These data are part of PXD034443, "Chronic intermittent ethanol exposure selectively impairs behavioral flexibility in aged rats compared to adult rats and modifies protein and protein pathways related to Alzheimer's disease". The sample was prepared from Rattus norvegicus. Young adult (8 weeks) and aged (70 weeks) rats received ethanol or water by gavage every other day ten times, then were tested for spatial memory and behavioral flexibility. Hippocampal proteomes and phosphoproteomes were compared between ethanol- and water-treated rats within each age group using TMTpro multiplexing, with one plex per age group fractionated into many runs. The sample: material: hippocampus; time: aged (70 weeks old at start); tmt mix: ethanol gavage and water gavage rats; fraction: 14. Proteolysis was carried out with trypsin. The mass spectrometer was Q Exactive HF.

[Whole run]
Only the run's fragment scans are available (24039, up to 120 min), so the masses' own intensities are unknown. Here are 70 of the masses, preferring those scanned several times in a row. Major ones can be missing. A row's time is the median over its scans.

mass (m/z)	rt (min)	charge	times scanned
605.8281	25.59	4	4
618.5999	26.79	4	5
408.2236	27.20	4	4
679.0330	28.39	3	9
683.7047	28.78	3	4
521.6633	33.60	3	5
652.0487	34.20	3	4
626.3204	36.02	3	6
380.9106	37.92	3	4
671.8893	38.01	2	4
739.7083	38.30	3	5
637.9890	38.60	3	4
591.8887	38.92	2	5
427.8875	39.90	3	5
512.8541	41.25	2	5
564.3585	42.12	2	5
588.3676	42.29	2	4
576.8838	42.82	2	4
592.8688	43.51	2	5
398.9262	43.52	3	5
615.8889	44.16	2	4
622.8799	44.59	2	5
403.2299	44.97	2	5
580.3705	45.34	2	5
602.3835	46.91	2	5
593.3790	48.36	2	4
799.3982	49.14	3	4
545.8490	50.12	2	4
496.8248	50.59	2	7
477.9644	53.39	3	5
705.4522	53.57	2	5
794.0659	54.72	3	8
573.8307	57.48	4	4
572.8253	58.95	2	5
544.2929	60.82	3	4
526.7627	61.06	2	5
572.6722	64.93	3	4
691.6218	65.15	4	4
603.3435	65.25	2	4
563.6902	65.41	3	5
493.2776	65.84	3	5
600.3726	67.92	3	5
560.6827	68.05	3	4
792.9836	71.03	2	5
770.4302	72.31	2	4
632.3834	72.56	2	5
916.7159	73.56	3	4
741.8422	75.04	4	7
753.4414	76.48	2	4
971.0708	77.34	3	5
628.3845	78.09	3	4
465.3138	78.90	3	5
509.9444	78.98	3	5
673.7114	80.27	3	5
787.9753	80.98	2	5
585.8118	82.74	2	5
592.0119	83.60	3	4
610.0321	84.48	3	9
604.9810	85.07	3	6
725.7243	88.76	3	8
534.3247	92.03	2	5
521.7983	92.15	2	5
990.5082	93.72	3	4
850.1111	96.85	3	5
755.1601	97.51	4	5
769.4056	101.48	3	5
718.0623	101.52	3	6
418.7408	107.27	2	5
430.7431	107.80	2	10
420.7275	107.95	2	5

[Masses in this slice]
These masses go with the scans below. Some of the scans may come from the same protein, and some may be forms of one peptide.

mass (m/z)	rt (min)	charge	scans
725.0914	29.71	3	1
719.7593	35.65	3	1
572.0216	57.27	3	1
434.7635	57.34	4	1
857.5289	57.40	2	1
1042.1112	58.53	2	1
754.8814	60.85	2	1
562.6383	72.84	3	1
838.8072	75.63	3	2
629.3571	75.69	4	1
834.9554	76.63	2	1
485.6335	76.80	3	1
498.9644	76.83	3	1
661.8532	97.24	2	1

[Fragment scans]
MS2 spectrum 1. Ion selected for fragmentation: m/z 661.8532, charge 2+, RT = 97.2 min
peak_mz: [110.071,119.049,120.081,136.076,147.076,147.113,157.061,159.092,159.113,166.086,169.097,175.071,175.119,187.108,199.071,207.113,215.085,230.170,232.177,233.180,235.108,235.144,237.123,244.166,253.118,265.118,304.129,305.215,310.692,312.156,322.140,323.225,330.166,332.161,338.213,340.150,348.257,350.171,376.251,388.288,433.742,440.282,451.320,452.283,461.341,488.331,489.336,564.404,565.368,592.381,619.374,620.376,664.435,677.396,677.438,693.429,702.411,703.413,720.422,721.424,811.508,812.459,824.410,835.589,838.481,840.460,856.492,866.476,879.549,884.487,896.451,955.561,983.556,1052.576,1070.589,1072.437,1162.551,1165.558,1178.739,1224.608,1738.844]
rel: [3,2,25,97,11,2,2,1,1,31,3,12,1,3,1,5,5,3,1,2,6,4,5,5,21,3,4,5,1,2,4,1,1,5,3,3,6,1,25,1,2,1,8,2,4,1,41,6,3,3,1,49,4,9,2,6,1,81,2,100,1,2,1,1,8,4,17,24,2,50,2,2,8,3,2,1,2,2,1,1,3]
Annotated peaks:
imm F	120.081
imm Y	136.076
int SS-CO	147.076
int SS-H2O	157.061
int VS-CO	159.113
y1	166.086
int VS-H2O	169.097
int SS	175.071
int VS	187.108
y2-H2O	235.108
int TY-CO	237.123
y2	253.118
int TY	265.118
tag ion	305.215
y3-H2O	322.140
int YVS-H2O	332.161
y3	340.150
a1	348.257
int YVS	350.171
b1	376.251
a2	461.341
b2	489.336
a3	592.381
b3	620.376
a4	693.429
b4-H2O	703.413
b4	721.424
a5	856.492
b5-H2O	866.476
b5	884.487
a6	955.561
b6	983.556
b7-H2O	1052.576
b7	1070.589
Leading candidate: (tmtpro)-AIMTYVSSF (secure)
From: Alpha-actinin-4 (Actn4, Q9QXQ0) (or a close relative)

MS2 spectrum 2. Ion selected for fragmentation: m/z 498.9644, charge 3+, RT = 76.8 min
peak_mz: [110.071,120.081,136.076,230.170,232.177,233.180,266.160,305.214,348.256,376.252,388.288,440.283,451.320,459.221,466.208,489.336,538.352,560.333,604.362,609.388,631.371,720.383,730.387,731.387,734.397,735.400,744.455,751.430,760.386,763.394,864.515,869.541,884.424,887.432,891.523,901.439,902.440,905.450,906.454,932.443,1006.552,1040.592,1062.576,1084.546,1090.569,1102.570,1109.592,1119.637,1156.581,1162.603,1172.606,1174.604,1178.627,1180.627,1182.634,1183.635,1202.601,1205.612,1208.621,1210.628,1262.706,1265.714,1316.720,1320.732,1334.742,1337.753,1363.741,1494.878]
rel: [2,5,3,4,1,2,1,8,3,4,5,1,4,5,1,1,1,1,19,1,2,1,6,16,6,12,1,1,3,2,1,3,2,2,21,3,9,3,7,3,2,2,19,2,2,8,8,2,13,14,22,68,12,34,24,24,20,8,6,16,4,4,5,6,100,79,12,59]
Annotated peaks: none made
Leading candidate: no peptide assigned

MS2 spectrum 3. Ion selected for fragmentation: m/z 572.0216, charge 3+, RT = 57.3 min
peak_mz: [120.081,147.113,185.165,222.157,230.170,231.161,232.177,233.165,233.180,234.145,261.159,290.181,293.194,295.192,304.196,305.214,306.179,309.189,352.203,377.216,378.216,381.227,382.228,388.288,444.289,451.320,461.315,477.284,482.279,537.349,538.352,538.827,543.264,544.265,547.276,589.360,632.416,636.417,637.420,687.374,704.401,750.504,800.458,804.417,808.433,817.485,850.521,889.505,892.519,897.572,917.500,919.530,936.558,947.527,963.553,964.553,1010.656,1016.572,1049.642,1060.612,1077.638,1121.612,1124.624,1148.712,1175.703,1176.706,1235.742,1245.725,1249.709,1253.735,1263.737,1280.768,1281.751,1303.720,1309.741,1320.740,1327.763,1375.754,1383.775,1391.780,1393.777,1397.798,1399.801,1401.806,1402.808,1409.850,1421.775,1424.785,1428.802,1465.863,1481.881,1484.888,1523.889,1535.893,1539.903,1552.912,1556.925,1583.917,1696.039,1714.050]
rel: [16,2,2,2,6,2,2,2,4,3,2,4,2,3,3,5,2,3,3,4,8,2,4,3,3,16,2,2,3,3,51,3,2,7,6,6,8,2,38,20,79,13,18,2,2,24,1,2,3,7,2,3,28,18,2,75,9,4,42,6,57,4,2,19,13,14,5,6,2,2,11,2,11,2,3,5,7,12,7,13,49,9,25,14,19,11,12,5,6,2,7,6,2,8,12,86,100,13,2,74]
Annotated peaks:
imm F	120.081
b1++	231.161
b2++	295.192
tag ion	305.214
y1	451.320
b1	461.315
y2	538.352
y3	637.420
b3-NH3	687.374
b3	704.401
y4	750.504
b4-NH3	800.458
b4	817.485
y5	897.572
a5	936.558
b5-NH3	947.527
b5	964.553
y6	1010.656
a6	1049.642
b6-NH3	1060.612
b6	1077.638
a7	1148.712
b7	1176.706
y8-H2O	1235.742
b8-H2O	1245.725
y8	1253.735
b8	1263.737
precursor	1714.050
Leading candidate: (tmtpro)-RQDLFIVSK(tmtpro) (secure)
From: Aldo-keto reductase family 1 member B1 (Akr1b1, P07943)

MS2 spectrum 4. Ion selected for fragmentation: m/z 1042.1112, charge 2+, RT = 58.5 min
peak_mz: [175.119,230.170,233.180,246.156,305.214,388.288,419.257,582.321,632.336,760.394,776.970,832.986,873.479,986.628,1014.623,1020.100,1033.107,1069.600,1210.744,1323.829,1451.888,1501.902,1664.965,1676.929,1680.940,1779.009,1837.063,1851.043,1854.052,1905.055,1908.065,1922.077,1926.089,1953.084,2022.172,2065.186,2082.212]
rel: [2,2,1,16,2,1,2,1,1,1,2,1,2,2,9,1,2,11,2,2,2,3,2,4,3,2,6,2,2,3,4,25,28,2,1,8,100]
Annotated peaks:
y1	175.119
y2	246.156
tag ion	305.214
b1	419.257
b2	582.321
y6	632.336
y7	760.394
b8++	776.970
y12++	832.986
y8	873.479
a3	986.628
b3	1014.623
precursor-H2O++	1033.107
y10	1069.600
b5	1210.744
b6	1323.829
b7	1451.888
y11	1501.902
y12	1664.965
Leading candidate: (tmtpro)-NYK(tmtpro)PVLQTIGDAR (secure)
From: Neutral cholesterol ester hydrolase 1 (Nceh1, B2GV54)

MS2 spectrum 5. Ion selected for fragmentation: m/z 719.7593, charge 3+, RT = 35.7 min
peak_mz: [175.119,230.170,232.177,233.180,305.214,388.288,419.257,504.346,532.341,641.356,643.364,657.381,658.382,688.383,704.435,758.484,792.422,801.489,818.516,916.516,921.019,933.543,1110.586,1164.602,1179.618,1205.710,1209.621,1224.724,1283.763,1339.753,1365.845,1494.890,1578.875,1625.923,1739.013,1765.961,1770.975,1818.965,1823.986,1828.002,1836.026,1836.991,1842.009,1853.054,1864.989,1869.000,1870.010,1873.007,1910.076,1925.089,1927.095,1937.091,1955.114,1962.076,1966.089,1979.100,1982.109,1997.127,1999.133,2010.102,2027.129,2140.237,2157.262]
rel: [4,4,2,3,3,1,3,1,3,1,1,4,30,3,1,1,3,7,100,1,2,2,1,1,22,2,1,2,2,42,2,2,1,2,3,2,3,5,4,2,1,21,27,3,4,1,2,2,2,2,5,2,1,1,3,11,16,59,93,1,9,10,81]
Annotated peaks:
y1	175.119
tag ion	305.214
b1	419.257
a2	504.346
b2	532.341
y3-NH3	704.435
b4	792.422
y4-NH3	801.489
y4	818.516
y5-NH3	916.516
y5	933.543
b5	1224.724
b6	1339.753
y6	1365.845
y7	1494.890
y8	1625.923
y9	1739.013
precursor	2157.262
Leading candidate: (tmtpro)-NLMEK(tmtpro)DPNK(tmtpro)R (secure)
From: calcium/calmodulin-dependent protein kinase (Camk1d, A6JLY7)

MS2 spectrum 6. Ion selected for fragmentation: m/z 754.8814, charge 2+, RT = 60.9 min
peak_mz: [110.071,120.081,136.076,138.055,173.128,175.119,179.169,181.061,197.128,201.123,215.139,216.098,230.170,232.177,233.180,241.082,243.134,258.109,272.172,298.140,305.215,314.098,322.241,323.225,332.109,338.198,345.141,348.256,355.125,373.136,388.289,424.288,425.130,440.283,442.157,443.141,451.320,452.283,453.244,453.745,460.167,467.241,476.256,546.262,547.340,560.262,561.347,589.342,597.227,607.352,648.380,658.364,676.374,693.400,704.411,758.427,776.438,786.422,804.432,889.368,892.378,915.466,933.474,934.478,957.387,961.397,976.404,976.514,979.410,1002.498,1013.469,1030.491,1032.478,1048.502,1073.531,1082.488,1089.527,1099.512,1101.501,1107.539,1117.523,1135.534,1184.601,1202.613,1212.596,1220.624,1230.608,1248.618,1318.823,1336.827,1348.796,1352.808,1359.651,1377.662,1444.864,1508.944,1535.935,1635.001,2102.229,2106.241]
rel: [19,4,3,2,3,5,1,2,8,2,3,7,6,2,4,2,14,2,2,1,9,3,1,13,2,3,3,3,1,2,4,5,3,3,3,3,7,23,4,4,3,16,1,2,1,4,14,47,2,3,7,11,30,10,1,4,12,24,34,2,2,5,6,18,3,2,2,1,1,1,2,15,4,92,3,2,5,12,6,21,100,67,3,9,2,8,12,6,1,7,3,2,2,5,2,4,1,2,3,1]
Annotated peaks:
imm H	110.071
imm F	120.081
int SL-CO	173.128
int SL	201.123
int SQ	216.098
y2-H2O	243.134
int QE	258.109
tag ion	305.215
int EDS-H2O	314.098
int EDS	332.109
int SQE	345.141
int QED-H2O	355.125
int QED	373.136
a1	424.288
b1	452.283
int SQED	460.167
b5++	467.241
a2	561.347
b2	589.342
a3	648.380
b3-H2O	658.364
b3	676.374
a4	776.438
b4-H2O	786.422
b4	804.432
b5-H2O	915.466
b5	933.474
b6-H2O	1030.491
b6	1048.502
a7	1107.539
b7-H2O	1117.523
b7	1135.534
a8	1220.624
b8-H2O	1230.608
b8	1248.618
b9-H2O	1359.651
b9	1377.662
Leading candidate: (tmtpro)-FHSQEDSLEI (secure)
From: RING-type E3 ubiquitin transferase (Dzip3, A0A8I6ABW2)

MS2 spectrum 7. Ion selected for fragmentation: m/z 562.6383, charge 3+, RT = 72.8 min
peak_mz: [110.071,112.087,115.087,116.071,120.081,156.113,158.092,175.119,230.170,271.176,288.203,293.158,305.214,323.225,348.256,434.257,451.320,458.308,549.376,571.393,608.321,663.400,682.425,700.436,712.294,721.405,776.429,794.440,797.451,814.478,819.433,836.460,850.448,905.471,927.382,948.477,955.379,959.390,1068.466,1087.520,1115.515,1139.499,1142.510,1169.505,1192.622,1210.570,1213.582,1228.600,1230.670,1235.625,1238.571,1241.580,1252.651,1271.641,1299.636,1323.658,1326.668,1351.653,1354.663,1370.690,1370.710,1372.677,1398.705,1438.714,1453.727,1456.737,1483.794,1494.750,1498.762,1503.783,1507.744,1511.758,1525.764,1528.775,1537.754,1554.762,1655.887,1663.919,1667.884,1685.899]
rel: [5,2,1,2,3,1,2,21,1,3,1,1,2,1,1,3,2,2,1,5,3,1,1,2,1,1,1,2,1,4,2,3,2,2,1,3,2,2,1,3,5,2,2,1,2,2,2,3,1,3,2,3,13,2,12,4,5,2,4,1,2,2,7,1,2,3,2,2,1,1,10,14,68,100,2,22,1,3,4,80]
Annotated peaks:
imm R-NH3	112.087
y1-NH3	158.092
y1	175.119
y2-NH3	271.176
y2	288.203
tag ion	305.214
b1	434.257
y4	458.308
y5	571.393
b3	608.321
y6-H2O	682.425
y6	700.436
b4	721.405
y7-NH3	797.451
y7	814.478
y8-NH3	948.477
a7	1087.520
b7	1115.515
b8	1228.600
y11-NH3	1235.625
y11	1252.651
a9	1271.641
b9	1299.636
a10	1370.710
b10	1398.705
b11-NH3	1494.750
precursor	1685.899
Leading candidate: (tmtpro)-ESSIENEIAVLR, carrying a sodium ion in place of a proton (+21.982 Da) at an undetermined site (probable)
From: calcium/calmodulin-dependent protein kinase (Camk1d, A6JLY7)

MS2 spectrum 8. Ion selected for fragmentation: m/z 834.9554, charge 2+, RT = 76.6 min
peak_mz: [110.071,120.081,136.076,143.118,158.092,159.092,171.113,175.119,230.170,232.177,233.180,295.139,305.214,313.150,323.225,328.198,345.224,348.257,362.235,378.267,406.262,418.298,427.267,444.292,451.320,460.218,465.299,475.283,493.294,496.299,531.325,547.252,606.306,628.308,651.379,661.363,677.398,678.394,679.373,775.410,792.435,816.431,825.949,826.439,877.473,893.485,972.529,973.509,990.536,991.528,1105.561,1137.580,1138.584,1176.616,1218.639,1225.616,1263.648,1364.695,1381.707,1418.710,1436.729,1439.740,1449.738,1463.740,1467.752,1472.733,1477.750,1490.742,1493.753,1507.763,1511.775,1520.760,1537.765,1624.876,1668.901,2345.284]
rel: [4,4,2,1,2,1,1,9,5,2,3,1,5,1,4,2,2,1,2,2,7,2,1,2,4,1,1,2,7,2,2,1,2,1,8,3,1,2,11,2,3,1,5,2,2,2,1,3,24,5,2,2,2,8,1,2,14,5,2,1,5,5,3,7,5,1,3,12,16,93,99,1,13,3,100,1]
Annotated peaks:
imm F	120.081
y1-NH3	158.092
imm W	159.092
y1	175.119
int PTN-H2O	295.139
tag ion	305.214
int PTN	313.150
y3-NH3	328.198
y3	345.224
a1	378.267
b1	406.262
y4-NH3	427.267
y4	444.292
int PTNF	460.218
a2	465.299
b2-H2O	475.283
b2	493.294
y5	531.325
int PTNFS	547.252
a3	651.379
b3-H2O	661.363
y6	678.394
b3	679.373
y7-NH3	775.410
y7	792.435
precursor-H2O++	825.949
precursor-NH3++	826.439
b5	877.473
y8	893.485
y9-H2O	972.529
b6-H2O	973.509
y9	990.536
b7	1138.584
y10	1176.616
b8	1225.616
y11	1263.648
b10	1381.707
precursor	1668.901
Leading candidate: (tmtpro)-TSWPTNFSVGIR (secure)
From: Neutral cholesterol ester hydrolase 1 (Nceh1, B2GV54)

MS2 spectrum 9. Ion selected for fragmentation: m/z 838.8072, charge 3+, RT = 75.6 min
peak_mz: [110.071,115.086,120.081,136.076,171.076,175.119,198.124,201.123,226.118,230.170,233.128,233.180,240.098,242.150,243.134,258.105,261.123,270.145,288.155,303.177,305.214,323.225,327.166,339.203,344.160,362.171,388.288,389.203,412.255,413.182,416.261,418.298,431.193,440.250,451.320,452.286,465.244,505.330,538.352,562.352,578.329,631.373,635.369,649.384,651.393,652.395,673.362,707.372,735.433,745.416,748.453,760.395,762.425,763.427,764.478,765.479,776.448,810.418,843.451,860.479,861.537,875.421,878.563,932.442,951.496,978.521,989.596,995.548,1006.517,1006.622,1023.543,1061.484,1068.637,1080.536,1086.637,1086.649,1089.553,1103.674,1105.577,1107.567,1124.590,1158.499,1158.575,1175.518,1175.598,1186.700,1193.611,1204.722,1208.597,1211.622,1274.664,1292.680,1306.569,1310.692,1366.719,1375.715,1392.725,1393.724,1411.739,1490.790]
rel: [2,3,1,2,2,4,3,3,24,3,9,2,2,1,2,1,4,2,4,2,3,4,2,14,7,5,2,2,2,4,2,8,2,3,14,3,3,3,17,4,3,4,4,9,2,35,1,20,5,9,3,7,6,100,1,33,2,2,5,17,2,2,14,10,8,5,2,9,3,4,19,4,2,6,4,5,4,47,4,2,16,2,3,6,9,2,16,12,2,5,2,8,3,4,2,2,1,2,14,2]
Annotated peaks:
imm Y	136.076
int PQ-CO	198.124
int VT	201.123
int PQ	226.118
int PY-CO	233.128
int QI	242.150
int PY	261.123
int TSV-H2O	270.145
int TSV	288.155
tag ion	305.214
int TPQ	327.166
int PQI	339.203
int PYT-H2O	344.160
int PYT	362.171
int TSVT	389.203
b1	418.298
int TPQI	440.250
y1	451.320
int PQII	452.286
b2	505.330
y2	538.352
b3	562.352
b4-H2O	631.373
y3-NH3	635.369
b4	649.384
y3	652.395
a5	735.433
b5-H2O	745.416
y4-NH3	748.453
b5	763.427
y4	765.479
b6-NH3	843.451
b6	860.479
y5-NH3	861.537
y5	878.563
y6-NH3	989.596
a7	995.548
b7-NH3	1006.517
y6	1006.622
b7	1023.543
y7-NH3	1086.649
y7	1103.674
b8-NH3	1107.567
b8	1124.590
y8-H2O	1186.700
b9-H2O	1193.611
y8	1204.722
b9	1211.622
b10-H2O	1292.680
b10	1310.692
b11-H2O	1393.724
b11	1411.739
b12-H2O	1490.790
Leading candidate: (tmtpro)-LSGSNPYTSVTPQIINSK(tmtpro) (secure)
From: Alpha-actinin-4 (Actn4, Q9QXQ0)

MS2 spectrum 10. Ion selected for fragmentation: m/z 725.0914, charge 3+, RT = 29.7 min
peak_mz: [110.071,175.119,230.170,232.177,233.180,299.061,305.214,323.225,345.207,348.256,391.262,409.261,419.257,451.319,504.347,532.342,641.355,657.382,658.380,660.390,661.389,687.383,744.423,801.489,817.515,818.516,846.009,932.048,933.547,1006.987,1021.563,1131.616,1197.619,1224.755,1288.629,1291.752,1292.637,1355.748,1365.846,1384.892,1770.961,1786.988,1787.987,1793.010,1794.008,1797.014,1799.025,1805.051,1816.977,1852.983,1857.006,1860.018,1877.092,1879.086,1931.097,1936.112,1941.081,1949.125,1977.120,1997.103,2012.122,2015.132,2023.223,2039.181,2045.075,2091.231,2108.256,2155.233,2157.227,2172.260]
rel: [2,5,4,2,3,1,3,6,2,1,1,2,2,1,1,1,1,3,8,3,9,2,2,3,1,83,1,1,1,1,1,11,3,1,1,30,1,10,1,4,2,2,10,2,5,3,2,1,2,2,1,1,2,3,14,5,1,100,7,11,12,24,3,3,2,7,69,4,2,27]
Against scan 5, the neutral mass is about 16.00 Da heavier. Shared peaks include that scan's b1, b2, y1, y4, y5 and y6. Moved by the same mass: that scan's b6 to 1355.748.
Annotated peaks:
y1	175.119
tag ion	305.214
a1	391.262
b1	419.257
a2	504.347
b2	532.342
b4-CH4SO	744.423
y4-NH3	801.489
y4	818.516
y5	933.547
b6-CH4SO	1291.752
b6	1355.748
y6	1365.846
Leading candidate: (tmtpro)-NLM(ox)EK(tmtpro)DPNK(tmtpro)R (secure)
From: calcium/calmodulin-dependent protein kinase (Camk1d, A6JLY7)

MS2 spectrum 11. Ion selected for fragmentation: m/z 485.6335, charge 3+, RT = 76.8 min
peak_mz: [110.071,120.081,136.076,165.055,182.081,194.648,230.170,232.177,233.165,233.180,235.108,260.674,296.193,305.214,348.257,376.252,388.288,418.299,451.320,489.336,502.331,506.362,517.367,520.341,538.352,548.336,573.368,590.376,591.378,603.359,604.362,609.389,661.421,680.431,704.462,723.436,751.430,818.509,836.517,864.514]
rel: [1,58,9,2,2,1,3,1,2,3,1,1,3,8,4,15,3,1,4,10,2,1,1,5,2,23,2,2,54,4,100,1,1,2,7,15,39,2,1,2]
Annotated peaks:
imm F	120.081
y2++	260.674
y3++	296.193
tag ion	305.214
a1	348.257
b1	376.252
y1	451.320
b2	489.336
y2-H2O	502.331
y2	520.341
y3-H2O	573.368
y3	591.378
b3	604.362
y4	704.462
a4	723.436
b4	751.430
a5	836.517
b5	864.514
Leading candidate: (tmtpro)-ALDFIAS(-h2o)K(tmtpro) (probable)
From: Alpha-actinin-4 (Actn4, Q9QXQ0) (or a close relative)

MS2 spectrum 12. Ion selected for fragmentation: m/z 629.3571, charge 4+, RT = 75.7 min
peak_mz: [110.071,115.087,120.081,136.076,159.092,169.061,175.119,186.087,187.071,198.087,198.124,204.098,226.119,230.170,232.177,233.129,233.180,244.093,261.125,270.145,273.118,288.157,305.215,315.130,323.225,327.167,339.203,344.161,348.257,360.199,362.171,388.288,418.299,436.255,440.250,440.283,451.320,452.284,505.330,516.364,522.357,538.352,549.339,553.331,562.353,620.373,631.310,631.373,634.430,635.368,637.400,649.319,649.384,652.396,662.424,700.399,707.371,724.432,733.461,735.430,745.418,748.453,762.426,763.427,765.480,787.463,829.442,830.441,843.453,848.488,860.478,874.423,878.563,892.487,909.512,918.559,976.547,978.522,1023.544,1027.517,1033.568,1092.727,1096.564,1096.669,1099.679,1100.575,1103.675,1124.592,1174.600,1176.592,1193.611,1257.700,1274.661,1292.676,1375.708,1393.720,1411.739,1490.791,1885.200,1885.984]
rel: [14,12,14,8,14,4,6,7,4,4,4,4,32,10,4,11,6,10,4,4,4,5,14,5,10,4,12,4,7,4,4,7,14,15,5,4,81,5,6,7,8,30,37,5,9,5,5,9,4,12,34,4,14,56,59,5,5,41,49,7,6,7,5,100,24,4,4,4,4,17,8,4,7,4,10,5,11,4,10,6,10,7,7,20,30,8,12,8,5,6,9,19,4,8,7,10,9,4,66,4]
The same neutral mass as scan 9, at another charge and at about the same time. Recurring here: that scan's b8, b11, y1, y2, y3, y4, y5 and y7.
Annotated peaks:
imm Y	136.076
int TSV-H2O	270.145
int TSV	288.157
tag ion	305.215
int TPQ	327.167
int PQI	339.203
int PYT-H2O	344.161
int PYT	362.171
b1	418.299
int TPQI	440.250
y1	451.320
int PQII	452.284
b2	505.330
y2	538.352
b3	562.353
b4-H2O	631.373
y3-NH3	635.368
int PYTSVT	649.319
b4	649.384
y3	652.396
a5	735.430
b5-H2O	745.418
y4-NH3	748.453
b5	763.427
y4	765.480
b6-NH3	843.453
b6	860.478
y5	878.563
b7	1023.544
y7	1103.675
b8	1124.592
b9-H2O	1193.611
precursor++	1257.700
b10-H2O	1292.676
b11-H2O	1393.720
b11	1411.739
b12-H2O	1490.791
Leading candidate: (tmtpro)-LSGSNPYTSVTPQIINSK(tmtpro) (secure)
From: Alpha-actinin-4 (Actn4, Q9QXQ0)

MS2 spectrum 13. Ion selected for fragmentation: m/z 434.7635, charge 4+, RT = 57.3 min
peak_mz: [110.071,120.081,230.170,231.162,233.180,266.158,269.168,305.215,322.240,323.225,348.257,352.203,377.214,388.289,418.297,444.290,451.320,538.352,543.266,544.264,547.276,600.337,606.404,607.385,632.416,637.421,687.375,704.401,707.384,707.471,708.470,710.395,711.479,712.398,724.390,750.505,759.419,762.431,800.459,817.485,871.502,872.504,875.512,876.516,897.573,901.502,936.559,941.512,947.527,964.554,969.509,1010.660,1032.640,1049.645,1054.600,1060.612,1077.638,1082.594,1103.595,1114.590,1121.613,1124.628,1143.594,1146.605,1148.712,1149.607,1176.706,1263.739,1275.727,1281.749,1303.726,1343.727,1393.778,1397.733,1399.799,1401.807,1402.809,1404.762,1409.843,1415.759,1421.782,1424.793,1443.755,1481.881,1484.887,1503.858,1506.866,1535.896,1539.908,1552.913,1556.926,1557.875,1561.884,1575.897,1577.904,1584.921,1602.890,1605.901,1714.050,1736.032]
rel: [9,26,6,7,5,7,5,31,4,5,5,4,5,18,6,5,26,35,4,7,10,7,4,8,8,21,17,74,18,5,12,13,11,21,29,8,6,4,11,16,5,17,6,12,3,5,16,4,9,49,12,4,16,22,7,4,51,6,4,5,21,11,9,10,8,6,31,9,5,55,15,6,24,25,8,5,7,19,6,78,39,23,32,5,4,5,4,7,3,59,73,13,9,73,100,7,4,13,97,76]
Annotated peaks:
imm F	120.081
b1++	231.162
tag ion	305.215
y1	451.320
y2	538.352
y3	637.421
y4	750.505
y5	897.573
b5-NH3	969.509
y6	1010.660
b6-NH3	1082.594
y8	1275.727
precursor	1736.032
Leading candidate: (tmtpro)-RQDLFIVSK(tmtpro) plus a sodium ion in place of a proton (+21.982 Da), site not determined (uncertain)
From: Aldo-keto reductase family 1 member B1 (Akr1b1, P07943), if the peptide is right

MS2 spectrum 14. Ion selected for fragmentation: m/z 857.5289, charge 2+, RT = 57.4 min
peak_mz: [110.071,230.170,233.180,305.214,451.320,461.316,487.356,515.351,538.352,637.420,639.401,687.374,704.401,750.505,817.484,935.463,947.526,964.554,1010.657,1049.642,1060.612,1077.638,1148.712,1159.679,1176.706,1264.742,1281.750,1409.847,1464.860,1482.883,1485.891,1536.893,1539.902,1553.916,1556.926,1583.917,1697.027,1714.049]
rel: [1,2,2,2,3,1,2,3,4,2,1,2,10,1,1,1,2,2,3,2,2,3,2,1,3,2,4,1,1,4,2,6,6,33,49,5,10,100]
Same neutral mass as scan 3, at another charge and at about the same time. Shared peaks include scan 3's b5, b6, b7, y1, y2, y3, y4 and y6.
Annotated peaks:
tag ion	305.214
y1	451.320
b1	461.316
y2	538.352
y3	637.420
b3-NH3	687.374
b3	704.401
y4	750.505
b4	817.484
b5-NH3	947.526
b5	964.554
y6	1010.657
a6	1049.642
b6-NH3	1060.612
b6	1077.638
a7	1148.712
b7-NH3	1159.679
b7	1176.706
precursor	1714.049
Leading candidate: (tmtpro)-RQDLFIVSK(tmtpro) (probable)
From: Aldo-keto reductase family 1 member B1 (Akr1b1, P07943)

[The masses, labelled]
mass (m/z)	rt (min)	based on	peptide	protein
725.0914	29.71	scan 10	(tmtpro)-NLM(ox)EK(tmtpro)DPNK(tmtpro)R	Camk1d
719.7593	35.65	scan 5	(tmtpro)-NLMEK(tmtpro)DPNK(tmtpro)R	Camk1d
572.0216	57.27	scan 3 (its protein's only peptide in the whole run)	(tmtpro)-RQDLFIVSK(tmtpro)	Akr1b1 (rests on one peptide)
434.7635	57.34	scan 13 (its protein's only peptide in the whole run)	(tmtpro)-RQDLFIVSK(tmtpro) and a sodium ion in place of a proton (+21.982 Da), position not fixed by the fragments (only a guess)	Akr1b1, if the peptide is right (rests on one peptide)
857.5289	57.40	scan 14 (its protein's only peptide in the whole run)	(tmtpro)-RQDLFIVSK(tmtpro)	Akr1b1 (rests on one peptide)
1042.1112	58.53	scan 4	(tmtpro)-NYK(tmtpro)PVLQTIGDAR	Nceh1
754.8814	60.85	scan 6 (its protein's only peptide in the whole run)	(tmtpro)-FHSQEDSLEI	Dzip3 (rests on one peptide)
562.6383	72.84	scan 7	(tmtpro)-ESSIENEIAVLR with a sodium ion in place of a proton (+21.982 Da) (unlocalised)	Camk1d
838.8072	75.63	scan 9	(tmtpro)-LSGSNPYTSVTPQIINSK(tmtpro)	Actn4
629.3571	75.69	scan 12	(tmtpro)-LSGSNPYTSVTPQIINSK(tmtpro)	Actn4
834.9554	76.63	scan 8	(tmtpro)-TSWPTNFSVGIR	Nceh1
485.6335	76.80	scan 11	(tmtpro)-ALDFIAS(-h2o)K(tmtpro)	Actn4 (or a close relative)
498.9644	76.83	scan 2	unassigned	-
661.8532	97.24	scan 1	(tmtpro)-AIMTYVSSF	Actn4 (or a close relative)

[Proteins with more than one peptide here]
- Scans 1, 9, 11 and 12: 3 peptides of Alpha-actinin-4 (Actn4, Q9QXQ0). These scans cover residues 115-122, 256-264 and 605-622 of its 911 residues. 2 of the peptides could also come from a close relative.
- Scans 4 and 8: 2 peptides of Neutral cholesterol ester hydrolase 1 (Nceh1, B2GV54). These scans cover residues 299-311 and 384-395 of its 408 residues.
- Scans 5, 7 and 10: 2 peptides of calcium/calmodulin-dependent protein kinase (Camk1d, A6JLY7). These scans cover residues 63-74 and 258-267 of its 385 residues.